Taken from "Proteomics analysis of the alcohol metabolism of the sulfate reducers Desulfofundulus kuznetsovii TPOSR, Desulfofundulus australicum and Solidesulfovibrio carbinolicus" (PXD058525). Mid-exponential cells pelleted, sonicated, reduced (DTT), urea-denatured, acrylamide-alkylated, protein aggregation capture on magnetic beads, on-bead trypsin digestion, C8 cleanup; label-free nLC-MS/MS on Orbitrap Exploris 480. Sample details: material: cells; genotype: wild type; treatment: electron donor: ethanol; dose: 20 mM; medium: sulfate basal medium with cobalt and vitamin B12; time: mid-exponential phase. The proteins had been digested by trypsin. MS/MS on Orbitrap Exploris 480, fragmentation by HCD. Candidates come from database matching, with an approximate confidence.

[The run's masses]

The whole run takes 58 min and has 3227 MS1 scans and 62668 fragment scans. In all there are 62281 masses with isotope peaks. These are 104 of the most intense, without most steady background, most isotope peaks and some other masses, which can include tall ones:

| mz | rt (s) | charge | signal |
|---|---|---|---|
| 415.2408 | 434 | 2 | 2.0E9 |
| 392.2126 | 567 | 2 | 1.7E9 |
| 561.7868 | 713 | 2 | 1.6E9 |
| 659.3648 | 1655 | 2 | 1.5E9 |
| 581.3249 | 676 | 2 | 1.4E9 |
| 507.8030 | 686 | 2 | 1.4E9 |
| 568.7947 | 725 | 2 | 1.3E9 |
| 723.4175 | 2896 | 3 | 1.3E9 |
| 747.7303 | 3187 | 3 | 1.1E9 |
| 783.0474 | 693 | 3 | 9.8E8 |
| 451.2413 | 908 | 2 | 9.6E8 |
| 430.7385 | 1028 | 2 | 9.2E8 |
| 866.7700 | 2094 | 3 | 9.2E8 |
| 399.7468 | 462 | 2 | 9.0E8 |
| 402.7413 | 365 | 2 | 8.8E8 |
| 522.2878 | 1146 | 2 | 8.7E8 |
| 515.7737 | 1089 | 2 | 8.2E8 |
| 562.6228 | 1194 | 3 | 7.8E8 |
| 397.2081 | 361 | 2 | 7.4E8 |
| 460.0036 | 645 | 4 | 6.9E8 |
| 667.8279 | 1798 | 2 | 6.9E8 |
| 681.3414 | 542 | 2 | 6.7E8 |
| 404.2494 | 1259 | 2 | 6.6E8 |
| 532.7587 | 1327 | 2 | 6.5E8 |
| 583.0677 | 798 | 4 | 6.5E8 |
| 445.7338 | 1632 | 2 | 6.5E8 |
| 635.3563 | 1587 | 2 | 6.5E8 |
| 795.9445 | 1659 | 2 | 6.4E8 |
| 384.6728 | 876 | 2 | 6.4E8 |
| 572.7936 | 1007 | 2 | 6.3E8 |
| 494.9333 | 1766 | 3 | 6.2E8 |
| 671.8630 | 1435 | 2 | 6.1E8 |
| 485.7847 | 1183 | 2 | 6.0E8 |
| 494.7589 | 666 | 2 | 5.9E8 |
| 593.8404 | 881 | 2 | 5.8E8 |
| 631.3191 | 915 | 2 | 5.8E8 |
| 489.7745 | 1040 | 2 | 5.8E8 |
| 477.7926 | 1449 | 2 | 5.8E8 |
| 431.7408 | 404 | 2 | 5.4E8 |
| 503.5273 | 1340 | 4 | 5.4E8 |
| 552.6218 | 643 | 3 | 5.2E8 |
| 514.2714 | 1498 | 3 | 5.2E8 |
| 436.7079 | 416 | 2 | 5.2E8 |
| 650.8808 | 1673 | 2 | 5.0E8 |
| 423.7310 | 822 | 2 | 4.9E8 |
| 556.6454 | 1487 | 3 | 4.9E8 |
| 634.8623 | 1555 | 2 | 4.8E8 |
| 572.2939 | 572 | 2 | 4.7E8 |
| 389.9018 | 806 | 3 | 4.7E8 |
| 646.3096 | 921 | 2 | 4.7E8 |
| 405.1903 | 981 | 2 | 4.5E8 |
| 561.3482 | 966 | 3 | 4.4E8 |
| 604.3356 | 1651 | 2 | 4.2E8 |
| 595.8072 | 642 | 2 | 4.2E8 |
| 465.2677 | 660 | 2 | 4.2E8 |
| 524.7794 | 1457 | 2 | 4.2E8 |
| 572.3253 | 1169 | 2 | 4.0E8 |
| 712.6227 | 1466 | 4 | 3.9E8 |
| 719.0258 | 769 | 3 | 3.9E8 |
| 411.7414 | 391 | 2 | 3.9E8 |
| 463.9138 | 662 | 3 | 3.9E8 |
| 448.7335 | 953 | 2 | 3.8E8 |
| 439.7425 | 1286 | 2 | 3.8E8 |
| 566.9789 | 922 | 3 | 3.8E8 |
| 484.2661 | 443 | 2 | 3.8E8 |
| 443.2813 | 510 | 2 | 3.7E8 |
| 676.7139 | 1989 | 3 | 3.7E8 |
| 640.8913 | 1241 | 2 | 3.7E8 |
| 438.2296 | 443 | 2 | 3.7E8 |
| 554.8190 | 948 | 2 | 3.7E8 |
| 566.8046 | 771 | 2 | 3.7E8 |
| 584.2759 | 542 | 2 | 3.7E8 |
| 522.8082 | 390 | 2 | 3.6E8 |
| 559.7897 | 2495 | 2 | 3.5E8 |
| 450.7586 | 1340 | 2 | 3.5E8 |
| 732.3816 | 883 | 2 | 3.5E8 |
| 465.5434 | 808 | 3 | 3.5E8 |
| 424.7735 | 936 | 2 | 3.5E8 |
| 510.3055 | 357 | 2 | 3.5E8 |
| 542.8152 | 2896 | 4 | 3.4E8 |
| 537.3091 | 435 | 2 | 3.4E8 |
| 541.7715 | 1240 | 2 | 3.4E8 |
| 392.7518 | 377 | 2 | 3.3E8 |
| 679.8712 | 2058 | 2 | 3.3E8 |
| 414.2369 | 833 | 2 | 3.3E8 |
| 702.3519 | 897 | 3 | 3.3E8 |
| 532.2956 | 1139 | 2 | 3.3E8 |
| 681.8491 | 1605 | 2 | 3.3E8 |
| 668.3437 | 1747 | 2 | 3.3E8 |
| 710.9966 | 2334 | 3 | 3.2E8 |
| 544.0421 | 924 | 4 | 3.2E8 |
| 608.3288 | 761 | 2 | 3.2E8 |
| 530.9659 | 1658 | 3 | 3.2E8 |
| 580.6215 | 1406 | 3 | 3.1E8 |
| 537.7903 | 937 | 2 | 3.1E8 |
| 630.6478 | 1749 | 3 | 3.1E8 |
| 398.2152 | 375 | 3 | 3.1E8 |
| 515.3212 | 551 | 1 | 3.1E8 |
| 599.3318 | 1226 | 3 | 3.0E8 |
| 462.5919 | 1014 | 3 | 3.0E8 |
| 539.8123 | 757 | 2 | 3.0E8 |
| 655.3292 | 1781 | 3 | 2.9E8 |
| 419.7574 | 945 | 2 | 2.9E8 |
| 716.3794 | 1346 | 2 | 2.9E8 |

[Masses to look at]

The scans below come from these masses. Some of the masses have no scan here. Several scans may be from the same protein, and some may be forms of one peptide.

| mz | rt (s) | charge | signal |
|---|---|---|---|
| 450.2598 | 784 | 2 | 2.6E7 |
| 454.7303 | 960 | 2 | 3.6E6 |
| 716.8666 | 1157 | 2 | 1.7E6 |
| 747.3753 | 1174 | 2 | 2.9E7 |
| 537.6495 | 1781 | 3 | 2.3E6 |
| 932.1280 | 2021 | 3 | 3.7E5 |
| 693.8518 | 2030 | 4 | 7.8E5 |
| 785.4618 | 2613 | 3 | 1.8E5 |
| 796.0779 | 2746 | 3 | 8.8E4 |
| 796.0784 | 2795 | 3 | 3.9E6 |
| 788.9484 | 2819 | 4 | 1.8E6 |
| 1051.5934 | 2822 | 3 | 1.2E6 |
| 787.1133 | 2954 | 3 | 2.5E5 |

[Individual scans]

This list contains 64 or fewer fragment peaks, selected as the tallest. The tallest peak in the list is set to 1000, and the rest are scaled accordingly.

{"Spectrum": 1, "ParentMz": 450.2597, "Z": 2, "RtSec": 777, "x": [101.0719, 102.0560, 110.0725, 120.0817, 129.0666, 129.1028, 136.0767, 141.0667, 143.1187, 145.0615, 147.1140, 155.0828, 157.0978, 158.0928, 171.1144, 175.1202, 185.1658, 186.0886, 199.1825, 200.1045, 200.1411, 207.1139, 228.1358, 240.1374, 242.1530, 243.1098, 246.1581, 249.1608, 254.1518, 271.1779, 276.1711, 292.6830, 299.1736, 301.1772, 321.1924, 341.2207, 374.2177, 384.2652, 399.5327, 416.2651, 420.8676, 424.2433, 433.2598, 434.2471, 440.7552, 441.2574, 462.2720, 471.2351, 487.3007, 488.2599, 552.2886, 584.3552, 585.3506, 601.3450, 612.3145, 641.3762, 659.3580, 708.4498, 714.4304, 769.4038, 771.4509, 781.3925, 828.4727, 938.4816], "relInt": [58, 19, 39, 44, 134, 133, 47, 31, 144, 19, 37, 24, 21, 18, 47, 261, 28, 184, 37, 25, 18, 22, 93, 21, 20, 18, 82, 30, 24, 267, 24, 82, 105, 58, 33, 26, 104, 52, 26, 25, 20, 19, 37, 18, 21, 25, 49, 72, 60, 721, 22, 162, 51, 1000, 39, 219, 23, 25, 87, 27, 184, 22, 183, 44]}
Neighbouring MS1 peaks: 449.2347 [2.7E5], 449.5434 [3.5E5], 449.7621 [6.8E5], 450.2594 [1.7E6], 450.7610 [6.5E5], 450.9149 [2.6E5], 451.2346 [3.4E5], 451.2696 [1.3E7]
Identified fragments:
175.1202,y(1)+ +R
246.1581,y(2)+ +A
374.2177,y(3)+ +Q
488.2599,y(4)+ +N
601.3450,y(5)+ +L
301.1772,y(5)++
714.4304,y(6)+ +L
771.4509,y(7)+ +G
828.4727,y(8)+ +G
129.0666,b(2)+ +AG
186.0886,b(3)+ +G
299.1736,b(4)+ +L
471.2351,y(4)-NH3+
101.0719,a(2)+
158.0928,a(3)+
271.1779,a(4)+
441.2574,prec-H2O++
143.1187,int GL-CO
171.1144,int GL
200.1045,int QA
200.1411,int LN-CO
228.1358,int LN
243.1098,int NQ
341.2207,int LLN
Suggested sequence: AGGLLNQAR
Confidence: confident
Not ruled out: none

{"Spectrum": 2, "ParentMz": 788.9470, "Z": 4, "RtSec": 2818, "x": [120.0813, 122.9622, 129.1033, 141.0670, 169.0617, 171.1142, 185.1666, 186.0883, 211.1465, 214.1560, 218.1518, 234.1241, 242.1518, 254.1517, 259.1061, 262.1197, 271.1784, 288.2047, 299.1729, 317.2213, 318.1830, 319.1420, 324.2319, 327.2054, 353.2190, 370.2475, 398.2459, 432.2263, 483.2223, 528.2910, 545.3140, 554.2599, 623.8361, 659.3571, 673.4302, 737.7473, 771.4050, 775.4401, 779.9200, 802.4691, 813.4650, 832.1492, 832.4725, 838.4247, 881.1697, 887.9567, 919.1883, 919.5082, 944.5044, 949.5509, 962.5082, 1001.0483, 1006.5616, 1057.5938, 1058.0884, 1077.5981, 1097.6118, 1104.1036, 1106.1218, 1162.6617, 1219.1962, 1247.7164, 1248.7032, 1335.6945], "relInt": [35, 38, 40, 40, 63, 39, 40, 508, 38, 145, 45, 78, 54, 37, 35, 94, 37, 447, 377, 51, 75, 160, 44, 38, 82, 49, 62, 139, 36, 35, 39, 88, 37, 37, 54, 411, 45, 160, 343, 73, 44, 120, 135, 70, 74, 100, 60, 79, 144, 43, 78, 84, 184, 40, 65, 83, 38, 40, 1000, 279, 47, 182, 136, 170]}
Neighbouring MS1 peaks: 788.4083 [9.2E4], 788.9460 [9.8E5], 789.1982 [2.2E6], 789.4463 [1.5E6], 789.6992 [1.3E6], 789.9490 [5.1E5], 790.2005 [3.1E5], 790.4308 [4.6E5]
Identified fragments:
288.2047,y(2)+ +IR
623.8361,y(11)++
838.4247,y(15)++
887.9567,y(16)++ +V
944.5044,y(17)++ +L
1001.0483,y(18)++ +L
1057.5938,y(19)++ +L
1106.1218,y(20)++ +P
737.7473,y(20)+++
1162.6617,y(21)++ +L
775.4401,y(21)+++
1219.1962,y(22)++ +I
1247.7164,y(23)++ +G
832.1492,y(23)+++
881.1697,y(24)+++ +F
919.1883,y(25)+++ +N
186.0883,b(2)+ +AN
299.1729,b(3)+ +L
398.2459,b(4)+ +V
659.3571,b(6)+ +NF
1097.6118,y(20)-NH3++
169.0617,b(2)-NH3+
271.1784,a(3)+
370.2475,a(4)+
171.1142,int GI
211.1465,int LP
234.1241,int NF-CO
262.1197,int NF
318.1830,int FGI
319.1420,int NFG
324.2319,int ILP
327.2054,int NLV
432.2263,int NFGI
120.0813,Imm-F
1058.0884,y(19)++ 13C
Suggested sequence: ANLVNFGILPLLLVDKADYDRIPAGADIR
Confidence: confident
Not ruled out: none
Probably co-isolated: QISGNAGFEGSIVVAK/2 at m/z 788.93, with y(2)+ 218.1518, b(2)+ 242.1518, y(3)+ 317.2213, y(7)+ 673.4302, y(8)+ 802.4691, y(10)+ 1006.5616, y(11)+ 1077.5981, y(14)+ 1335.6945

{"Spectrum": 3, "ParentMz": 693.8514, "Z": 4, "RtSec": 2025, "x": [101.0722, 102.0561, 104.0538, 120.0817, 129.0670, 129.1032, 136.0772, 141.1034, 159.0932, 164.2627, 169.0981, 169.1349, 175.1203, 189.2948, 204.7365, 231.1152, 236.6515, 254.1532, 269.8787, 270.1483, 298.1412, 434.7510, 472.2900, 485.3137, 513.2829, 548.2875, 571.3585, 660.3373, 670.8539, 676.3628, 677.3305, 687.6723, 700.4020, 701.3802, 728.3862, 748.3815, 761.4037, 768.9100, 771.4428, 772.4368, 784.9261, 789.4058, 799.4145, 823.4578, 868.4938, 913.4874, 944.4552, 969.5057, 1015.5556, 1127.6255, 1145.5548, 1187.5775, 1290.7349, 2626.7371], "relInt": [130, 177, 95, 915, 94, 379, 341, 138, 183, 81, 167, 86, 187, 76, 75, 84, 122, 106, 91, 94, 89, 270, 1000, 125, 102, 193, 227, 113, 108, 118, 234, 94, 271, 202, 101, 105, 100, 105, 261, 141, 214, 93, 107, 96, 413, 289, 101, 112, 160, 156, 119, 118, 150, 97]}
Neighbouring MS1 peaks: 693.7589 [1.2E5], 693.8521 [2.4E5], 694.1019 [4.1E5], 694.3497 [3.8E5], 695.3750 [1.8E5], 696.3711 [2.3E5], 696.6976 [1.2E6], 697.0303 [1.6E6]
Identified fragments:
175.1203,y(1)+ +R
472.2900,y(4)+ +PSI
236.6515,y(4)++
571.3585,y(5)+ +V
700.4020,y(6)+ +E
771.4428,y(7)+ +A
868.4938,y(8)+ +P
434.7510,y(8)++
1015.5556,y(9)+ +F
784.9261,y(14)++
913.4874,y(17)++ +GEA
799.4145,y(22)+++
129.0670,b(2)+ +GA
101.0722,a(2)+
141.1034,int PA-CO
169.0981,int PA
270.1483,int PAT
298.1412,int EAP
102.0561,Imm-E
120.0817,Imm-F
159.0932,Imm-W
Suggested sequence: GAFTDPATWGEAPQKAEFPAEVPSIR
Confidence: probable
Not ruled out: none

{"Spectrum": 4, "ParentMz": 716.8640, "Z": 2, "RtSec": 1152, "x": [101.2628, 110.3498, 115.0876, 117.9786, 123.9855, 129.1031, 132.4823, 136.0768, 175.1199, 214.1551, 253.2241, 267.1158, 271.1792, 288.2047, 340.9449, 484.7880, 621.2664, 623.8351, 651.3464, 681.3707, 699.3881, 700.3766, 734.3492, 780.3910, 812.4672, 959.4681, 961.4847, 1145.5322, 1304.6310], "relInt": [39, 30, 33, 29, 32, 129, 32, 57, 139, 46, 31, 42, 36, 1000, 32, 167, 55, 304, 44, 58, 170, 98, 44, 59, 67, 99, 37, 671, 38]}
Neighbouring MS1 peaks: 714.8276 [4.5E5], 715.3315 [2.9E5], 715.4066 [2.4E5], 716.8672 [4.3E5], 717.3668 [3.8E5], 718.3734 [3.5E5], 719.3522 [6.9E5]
Identified fragments:
175.1199,y(1)+ +R
288.2047,y(2)+ +I
699.3881,y(7)+
812.4672,y(8)+ +I
484.7880,y(9)++ +R
623.8351,y(11)++ +YD
621.2664,b(5)+
734.3492,b(6)+ +I
959.4681,b(9)+ +PAG
1145.5322,b(11)+ +AD
271.1792,y(2)-NH3+
681.3707,y(7)-H2O+
136.0768,Imm-Y
Suggested sequence: ADYDRIPAGADIR
Confidence: confident
Not ruled out: none

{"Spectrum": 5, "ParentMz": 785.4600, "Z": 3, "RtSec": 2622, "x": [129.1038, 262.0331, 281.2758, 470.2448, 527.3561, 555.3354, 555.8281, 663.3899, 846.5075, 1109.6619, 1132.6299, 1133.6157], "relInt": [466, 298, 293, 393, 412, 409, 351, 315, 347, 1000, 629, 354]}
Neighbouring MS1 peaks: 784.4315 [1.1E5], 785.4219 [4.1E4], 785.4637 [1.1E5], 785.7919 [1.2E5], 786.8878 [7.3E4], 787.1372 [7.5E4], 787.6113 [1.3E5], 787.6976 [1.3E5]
Identified fragments:
527.3561,y(5)+
1109.6619,y(11)+
555.3354,y(11)++
846.5075,y(17)++
663.3899,b(7)+
1132.6299,b(12)+
129.1038,y(1)-H2O+
470.2448,int PPFGA
Suggested sequence: GPNIAPLPPFGALPATIEAPVALK
Confidence: possible
Not ruled out: none

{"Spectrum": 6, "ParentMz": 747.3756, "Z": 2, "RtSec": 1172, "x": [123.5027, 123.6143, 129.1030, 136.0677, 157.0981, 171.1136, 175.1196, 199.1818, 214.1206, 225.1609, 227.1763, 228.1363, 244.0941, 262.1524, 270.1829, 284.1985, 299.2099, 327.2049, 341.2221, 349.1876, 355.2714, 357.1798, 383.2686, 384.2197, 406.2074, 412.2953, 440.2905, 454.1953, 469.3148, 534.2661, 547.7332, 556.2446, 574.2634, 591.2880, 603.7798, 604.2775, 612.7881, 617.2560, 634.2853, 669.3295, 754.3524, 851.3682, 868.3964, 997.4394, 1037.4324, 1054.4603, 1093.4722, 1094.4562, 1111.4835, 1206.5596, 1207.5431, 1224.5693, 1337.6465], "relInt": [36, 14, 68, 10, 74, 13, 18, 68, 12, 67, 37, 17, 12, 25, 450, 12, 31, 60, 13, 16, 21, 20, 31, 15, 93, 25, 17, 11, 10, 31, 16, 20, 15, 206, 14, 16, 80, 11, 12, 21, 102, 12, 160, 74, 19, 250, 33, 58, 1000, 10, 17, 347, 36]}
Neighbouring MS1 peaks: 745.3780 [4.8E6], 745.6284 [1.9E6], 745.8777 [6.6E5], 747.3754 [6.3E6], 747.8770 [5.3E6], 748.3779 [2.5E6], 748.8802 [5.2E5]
Identified fragments:
175.1196,y(1)+ +R
262.1524,y(2)+ +S
349.1876,y(3)+ +S
406.2074,y(4)+ +G
534.2661,y(5)+ +Q
591.2880,y(6)+ +G
754.3524,y(7)+ +Y
868.3964,y(8)+ +N
997.4394,y(9)+ +E
1054.4603,y(10)+ +G
1111.4835,y(11)+ +G
556.2446,y(11)++
1224.5693,y(12)+ +L
612.7881,y(12)++
1337.6465,y(13)+ +I
669.3295,y(13)++
157.0981,b(2)+ +GV
270.1829,b(3)+ +I
383.2686,b(4)+ +L
440.2905,b(5)+ +G
574.2634,y(6)-NH3+
851.3682,y(8)-NH3+
1037.4324,y(10)-NH3+
1093.4722,y(11)-H2O+
1094.4562,y(11)-NH3+
547.7332,y(11)-NH3++
1206.5596,y(12)-H2O+
1207.5431,y(12)-NH3+
603.7798,y(12)-H2O++
604.2775,y(12)-NH3++
129.1030,a(2)+
355.2714,a(4)+
412.2953,a(5)+
171.1136,int LG
199.1818,int IL-CO
227.1763,int IL
228.1363,int LGG
244.0941,int EN
284.1985,int ILG
341.2221,int ILGG
357.1798,int LGGE
Suggested sequence: GVILGGENYGQGSSR
Confidence: confident
Not ruled out: none

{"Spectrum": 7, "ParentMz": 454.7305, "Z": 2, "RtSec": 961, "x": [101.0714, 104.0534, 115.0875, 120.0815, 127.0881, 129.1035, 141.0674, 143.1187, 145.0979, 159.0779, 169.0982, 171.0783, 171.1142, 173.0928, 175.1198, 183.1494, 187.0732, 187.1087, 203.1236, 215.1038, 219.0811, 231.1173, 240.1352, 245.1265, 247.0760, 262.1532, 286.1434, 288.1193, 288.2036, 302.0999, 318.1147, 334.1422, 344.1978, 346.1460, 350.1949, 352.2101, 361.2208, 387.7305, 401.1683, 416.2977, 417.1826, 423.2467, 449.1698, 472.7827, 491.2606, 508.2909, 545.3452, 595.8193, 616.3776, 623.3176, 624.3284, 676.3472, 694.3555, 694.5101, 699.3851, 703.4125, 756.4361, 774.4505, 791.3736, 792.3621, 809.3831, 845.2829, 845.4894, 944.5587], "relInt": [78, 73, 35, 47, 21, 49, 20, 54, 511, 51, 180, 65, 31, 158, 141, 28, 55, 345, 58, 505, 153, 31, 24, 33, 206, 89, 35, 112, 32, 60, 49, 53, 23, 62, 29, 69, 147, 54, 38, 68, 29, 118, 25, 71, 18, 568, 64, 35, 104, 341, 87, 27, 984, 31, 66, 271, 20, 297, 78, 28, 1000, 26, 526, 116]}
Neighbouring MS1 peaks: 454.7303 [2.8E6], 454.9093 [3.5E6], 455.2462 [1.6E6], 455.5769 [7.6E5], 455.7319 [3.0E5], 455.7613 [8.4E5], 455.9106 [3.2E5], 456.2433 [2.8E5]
Identified fragments:
175.1198,y(1)+ +R
262.1532,y(2)+ +S
361.2208,y(3)+ +V
508.2909,y(4)+ +F
623.3176,y(5)+ +D
694.3555,y(6)+ +A
809.3831,y(7)+ +D
215.1038,b(2)+ +VD
286.1434,b(3)+ +A
401.1683,b(4)+ +D
245.1265,y(2)-NH3+
344.1978,y(3)-NH3+
491.2606,y(4)-NH3+
676.3472,y(6)-H2O+
791.3736,y(7)-H2O+
792.3621,y(7)-NH3+
187.1087,a(2)+
159.0779,int DA-CO
187.0732,int DA
302.0999,int DAD
334.1422,int ADF
449.1698,int DADF
120.0815,Imm-F
Suggested sequence: VDADFVSR
Confidence: confident
Not ruled out: none
Probably co-isolated: TADMVAASAEKIR/3 at m/z 454.91, with b(2)+ 173.0928, b(3)+ 288.1193, y(2)+ 288.2036, y(3)+ 416.2977, y(4)+ 545.3452, y(5)+ 616.3776, y(6)+ 703.4125, y(7)+ 774.4505, y(8)+ 845.4894, y(9)+ 944.5587

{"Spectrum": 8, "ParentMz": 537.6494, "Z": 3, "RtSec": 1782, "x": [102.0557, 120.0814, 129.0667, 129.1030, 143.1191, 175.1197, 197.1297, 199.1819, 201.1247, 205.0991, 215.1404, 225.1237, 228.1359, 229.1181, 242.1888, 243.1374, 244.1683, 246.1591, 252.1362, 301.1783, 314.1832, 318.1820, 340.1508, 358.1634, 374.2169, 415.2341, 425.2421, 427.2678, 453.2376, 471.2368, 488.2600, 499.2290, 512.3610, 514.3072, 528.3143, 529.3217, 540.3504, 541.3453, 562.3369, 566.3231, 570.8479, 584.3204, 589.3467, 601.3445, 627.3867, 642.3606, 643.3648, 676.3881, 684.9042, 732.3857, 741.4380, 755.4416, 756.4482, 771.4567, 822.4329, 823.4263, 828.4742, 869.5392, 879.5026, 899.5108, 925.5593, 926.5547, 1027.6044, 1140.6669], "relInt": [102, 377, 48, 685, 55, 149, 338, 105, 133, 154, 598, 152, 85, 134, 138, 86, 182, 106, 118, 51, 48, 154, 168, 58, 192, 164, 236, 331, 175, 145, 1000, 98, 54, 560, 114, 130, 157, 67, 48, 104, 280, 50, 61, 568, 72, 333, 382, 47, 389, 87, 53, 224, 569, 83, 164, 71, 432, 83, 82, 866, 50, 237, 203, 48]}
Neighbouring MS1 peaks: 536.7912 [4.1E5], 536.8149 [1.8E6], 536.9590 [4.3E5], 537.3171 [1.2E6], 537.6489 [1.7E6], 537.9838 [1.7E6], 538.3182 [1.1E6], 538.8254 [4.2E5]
Relative to scan 1, the neutral mass is about 711.42 Da heavier. Shared peaks include scan 1's y(1)+, y(2)+, y(3)+, y(4)+, y(5)+, y(5)++, y(7)+ and y(8)+.
Identified fragments:
175.1197,y(1)+ +R
246.1591,y(2)+ +A
374.2169,y(3)+ +Q
488.2600,y(4)+ +N
601.3445,y(5)+ +L
301.1783,y(5)++
771.4567,y(7)+ +GL
828.4742,y(8)+ +G
899.5108,y(9)+ +A
1027.6044,y(10)+ +K
514.3072,y(10)++
570.8479,y(11)++ +I
627.3867,y(12)++ +I
684.9042,y(13)++ +D
741.4380,y(14)++ +L
243.1374,b(2)+ +EL
358.1634,b(3)+ +D
562.3369,b(11)++
676.3881,y(13)-NH3++
225.1237,b(2)-H2O+
340.1508,b(3)-H2O+
453.2376,b(4)-H2O+
566.3231,b(5)-H2O+
879.5026,b(9)-H2O+
102.0557,a(1)+
215.1404,a(2)+
129.0667,int AG
201.1247,int LD-CO
228.1359,int LN
229.1181,int LD
242.1888,int IK
314.1832,int KAGG
Suggested sequence: ELDIIKAGGLLNQAR
Confidence: confident
Not ruled out: none

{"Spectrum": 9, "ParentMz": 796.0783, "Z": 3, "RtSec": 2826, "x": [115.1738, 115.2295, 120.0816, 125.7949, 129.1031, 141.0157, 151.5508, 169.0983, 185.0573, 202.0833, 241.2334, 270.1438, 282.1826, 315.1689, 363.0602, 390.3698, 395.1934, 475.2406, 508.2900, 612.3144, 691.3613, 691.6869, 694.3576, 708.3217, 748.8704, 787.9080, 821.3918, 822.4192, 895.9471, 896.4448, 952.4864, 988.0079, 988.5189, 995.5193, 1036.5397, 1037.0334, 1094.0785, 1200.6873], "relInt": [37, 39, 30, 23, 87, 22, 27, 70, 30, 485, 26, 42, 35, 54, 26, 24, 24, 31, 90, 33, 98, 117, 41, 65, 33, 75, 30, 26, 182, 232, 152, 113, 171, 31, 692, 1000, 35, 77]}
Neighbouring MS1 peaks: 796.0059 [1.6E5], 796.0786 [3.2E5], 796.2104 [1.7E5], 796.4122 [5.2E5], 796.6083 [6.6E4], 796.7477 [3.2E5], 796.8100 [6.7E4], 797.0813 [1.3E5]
Identified fragments:
508.2900,y(4)+
694.3576,y(6)+ +AD
787.9080,y(13)++
895.9471,y(15)++ +SE
952.4864,y(16)++ +I
988.0079,y(17)++ +A
1036.5397,y(18)++ +P
691.3613,y(18)+++
202.0833,b(2)+ +SN
315.1689,b(3)+ +I
185.0573,b(2)-NH3+
395.1934,b(4)-NH3+
169.0983,int PA
282.1826,int IPA
120.0816,Imm-F
896.4448,y(15)++ 13C
1037.0334,y(18)++ 13C
Suggested sequence: SNIPAISEYIFSRVDADFVSR
Confidence: probable
Not ruled out: none

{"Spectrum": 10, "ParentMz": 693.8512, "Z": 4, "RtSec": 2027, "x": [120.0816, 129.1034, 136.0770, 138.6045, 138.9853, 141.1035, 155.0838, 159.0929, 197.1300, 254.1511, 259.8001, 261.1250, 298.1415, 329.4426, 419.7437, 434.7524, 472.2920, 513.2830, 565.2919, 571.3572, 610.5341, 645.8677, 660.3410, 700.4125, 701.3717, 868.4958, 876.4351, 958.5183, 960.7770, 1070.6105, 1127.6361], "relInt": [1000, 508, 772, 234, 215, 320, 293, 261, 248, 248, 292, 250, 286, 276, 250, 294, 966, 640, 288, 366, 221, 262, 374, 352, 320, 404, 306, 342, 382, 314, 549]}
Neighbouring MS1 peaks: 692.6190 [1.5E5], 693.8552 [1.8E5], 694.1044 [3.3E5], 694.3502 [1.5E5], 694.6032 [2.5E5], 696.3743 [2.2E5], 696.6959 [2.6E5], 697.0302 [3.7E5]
Same precursor as scan 3 and at about the same time. Recurring here: scan 3's y(4)+, y(5)+, y(8)+ and y(8)++.
Identified fragments:
472.2920,y(4)+
571.3572,y(5)+ +V
868.4958,y(8)+ +PAE
434.7524,y(8)++
298.1415,int EAP
701.3717,int PQKAEF
120.0816,Imm-F
159.0929,Imm-W
Suggested sequence: GAFTDPATWGEAPQKAEFPAEVPSIR
Confidence: possible
Not ruled out: none

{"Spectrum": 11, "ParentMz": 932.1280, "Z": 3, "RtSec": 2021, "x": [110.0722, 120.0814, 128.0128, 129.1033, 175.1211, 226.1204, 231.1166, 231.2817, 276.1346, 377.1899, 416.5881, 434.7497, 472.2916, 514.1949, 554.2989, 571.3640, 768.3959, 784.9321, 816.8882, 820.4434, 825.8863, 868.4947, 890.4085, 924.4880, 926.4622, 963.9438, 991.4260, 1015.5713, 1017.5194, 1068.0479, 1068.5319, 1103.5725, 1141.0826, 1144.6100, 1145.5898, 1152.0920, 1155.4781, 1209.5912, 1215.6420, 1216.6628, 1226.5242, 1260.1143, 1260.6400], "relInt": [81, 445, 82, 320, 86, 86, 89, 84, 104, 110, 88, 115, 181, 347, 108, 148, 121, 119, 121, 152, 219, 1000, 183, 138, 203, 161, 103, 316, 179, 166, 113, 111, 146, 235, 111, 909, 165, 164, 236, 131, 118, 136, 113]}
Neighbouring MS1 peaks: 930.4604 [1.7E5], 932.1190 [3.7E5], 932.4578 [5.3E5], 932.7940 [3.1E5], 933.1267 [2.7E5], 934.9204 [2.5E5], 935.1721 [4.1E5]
Compared with scan 3, this peptide measures about 21.99 Da heavier. Shared peaks include scan 3's y(1)+, y(4)+, y(5)+, y(8)+, y(8)++, y(9)+ and y(14)++. Moved by the same mass, divided by the ion's charge: that scan's y(17)++ to 924.4880.
Identified fragments:
175.1211,y(1)+ +R
472.2916,y(4)+ +PSI
571.3640,y(5)+ +V
868.4947,y(8)+ +PAE
434.7497,y(8)++
1015.5713,y(9)+ +F
1144.6100,y(10)+ +E
1215.6420,y(11)+ +A
784.9321,y(14)++ +PQK
820.4434,y(15)++ +A
924.4880,y(17)++ +GE[+21.9819]
1017.5194,y(18)++ +W
1068.0479,y(19)++ +T
1103.5725,y(20)++ +A
1152.0920,y(21)++ +P
1209.5912,y(22)++ +D
1260.1143,y(23)++ +T
276.1346,b(3)+ +GAF
377.1899,b(4)+ +T
1155.4781,b(11)+
1226.5242,b(12)+ +A
825.8863,b(16)++
890.4085,b(17)++ +E
963.9438,b(18)++ +F
816.8882,b(16)-H2O++
926.4622,prec-NH3+++
226.1204,int PQ
554.2989,int PQKAE
120.0814,Imm-F
Suggested sequence: GAFTDPATWGEAPQKAEFPAEVPSIR with a sodium ion in place of a proton (+21.982 Da); the site is not settled
Confidence: probable
Not ruled out: none

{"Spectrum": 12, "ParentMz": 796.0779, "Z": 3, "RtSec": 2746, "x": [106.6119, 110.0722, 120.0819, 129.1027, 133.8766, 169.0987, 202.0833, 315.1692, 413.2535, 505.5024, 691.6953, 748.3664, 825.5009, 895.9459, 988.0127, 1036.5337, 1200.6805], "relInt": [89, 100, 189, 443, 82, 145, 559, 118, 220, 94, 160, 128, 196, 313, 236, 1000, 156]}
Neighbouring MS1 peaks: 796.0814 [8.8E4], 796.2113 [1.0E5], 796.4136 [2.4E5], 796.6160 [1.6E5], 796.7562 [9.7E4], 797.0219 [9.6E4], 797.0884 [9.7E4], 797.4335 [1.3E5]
The same precursor as scan 9. The peaks in common include scan 9's b(2)+, b(3)+, y(15)++, y(17)++ and y(18)++.
Identified fragments:
895.9459,y(15)++
988.0127,y(17)++ +AI
1036.5337,y(18)++ +P
202.0833,b(2)+ +SN
315.1692,b(3)+ +I
169.0987,int PA
120.0819,Imm-F
Suggested sequence: SNIPAISEYIFSRVDADFVSR
Confidence: possible
Not ruled out: none

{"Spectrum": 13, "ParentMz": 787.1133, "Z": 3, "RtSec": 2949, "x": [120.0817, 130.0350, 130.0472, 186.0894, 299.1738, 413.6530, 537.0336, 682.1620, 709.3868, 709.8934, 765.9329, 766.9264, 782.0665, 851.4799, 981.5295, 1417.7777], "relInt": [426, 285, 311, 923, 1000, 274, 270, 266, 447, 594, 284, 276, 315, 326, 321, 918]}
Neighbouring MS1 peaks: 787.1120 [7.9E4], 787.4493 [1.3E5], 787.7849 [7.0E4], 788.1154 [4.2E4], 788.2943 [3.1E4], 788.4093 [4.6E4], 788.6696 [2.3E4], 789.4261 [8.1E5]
Compared with scan 2, the neutral mass is about 793.44 Da lighter. Shared peaks include that scan's b(2)+ and b(3)+. Shifted by that mass, divided by the ion's charge: that scan's y(20)++ to 709.3868 (y(12)++ here), y(21)++ to 765.9329 (y(13)++ here).
Identified fragments:
1417.7777,y(12)+
709.3868,y(12)++
765.9329,y(13)++ +L
981.5295,y(17)++
186.0894,b(2)+ +AN
299.1738,b(3)+ +L
120.0817,Imm-F
709.8934,y(12)++ 13C
Suggested sequence: ANLVNFGILPLLLVDKADYDR
Confidence: probable
Not ruled out: none

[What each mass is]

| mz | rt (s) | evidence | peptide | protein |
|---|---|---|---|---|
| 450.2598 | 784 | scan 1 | AGGLLNQAR | Aconitate hydratase A (A0A4P6HY93) |
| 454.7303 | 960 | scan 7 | VDADFVSR | Aconitate hydratase A (A0A4P6HY93) |
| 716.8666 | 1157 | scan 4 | ADYDRIPAGADIR | Aconitate hydratase A (A0A4P6HY93) |
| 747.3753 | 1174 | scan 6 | GVILGGENYGQGSSR | Aconitate hydratase A (A0A4P6HY93) |
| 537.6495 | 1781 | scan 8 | ELDIIKAGGLLNQAR | Aconitate hydratase A (A0A4P6HY93) |
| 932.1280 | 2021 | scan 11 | GAFTDPATWGEAPQKAEFPAEVPSIR and a sodium ion in place of a proton (+21.982 Da), position not fixed by the fragments | Aconitate hydratase A (A0A4P6HY93) |
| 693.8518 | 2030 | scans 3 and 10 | GAFTDPATWGEAPQKAEFPAEVPSIR | Aconitate hydratase A (A0A4P6HY93) |
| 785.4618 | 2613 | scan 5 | GPNIAPLPPFGALPATIEAPVALK (uncertain) | Aconitate hydratase A (A0A4P6HY93), if the peptide is right |
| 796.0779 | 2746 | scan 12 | SNIPAISEYIFSRVDADFVSR (uncertain) | Aconitate hydratase A (A0A4P6HY93), if the peptide is right |
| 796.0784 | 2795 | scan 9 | SNIPAISEYIFSRVDADFVSR | Aconitate hydratase A (A0A4P6HY93) |
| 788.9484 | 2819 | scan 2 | ANLVNFGILPLLLVDKADYDRIPAGADIR | Aconitate hydratase A (A0A4P6HY93) |
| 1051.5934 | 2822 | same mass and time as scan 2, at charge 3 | ANLVNFGILPLLLVDKADYDRIPAGADIR | Aconitate hydratase A (A0A4P6HY93) |
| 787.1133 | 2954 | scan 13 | ANLVNFGILPLLLVDKADYDR | Aconitate hydratase A (A0A4P6HY93) |

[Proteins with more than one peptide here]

- Scans 1, 2, 3, 4, 6, 7, 8, 9, 11 and 13: 9 peptides of Aconitate hydratase A (C3Y92_03145, A0A4P6HY93, Solidesulfovibrio carbinolicus). These scans cover residues 407-432, 495-515, 522-536, 562-590 and 622-636 of its 640 residues. Scans 5, 10 and 12 may belong here too.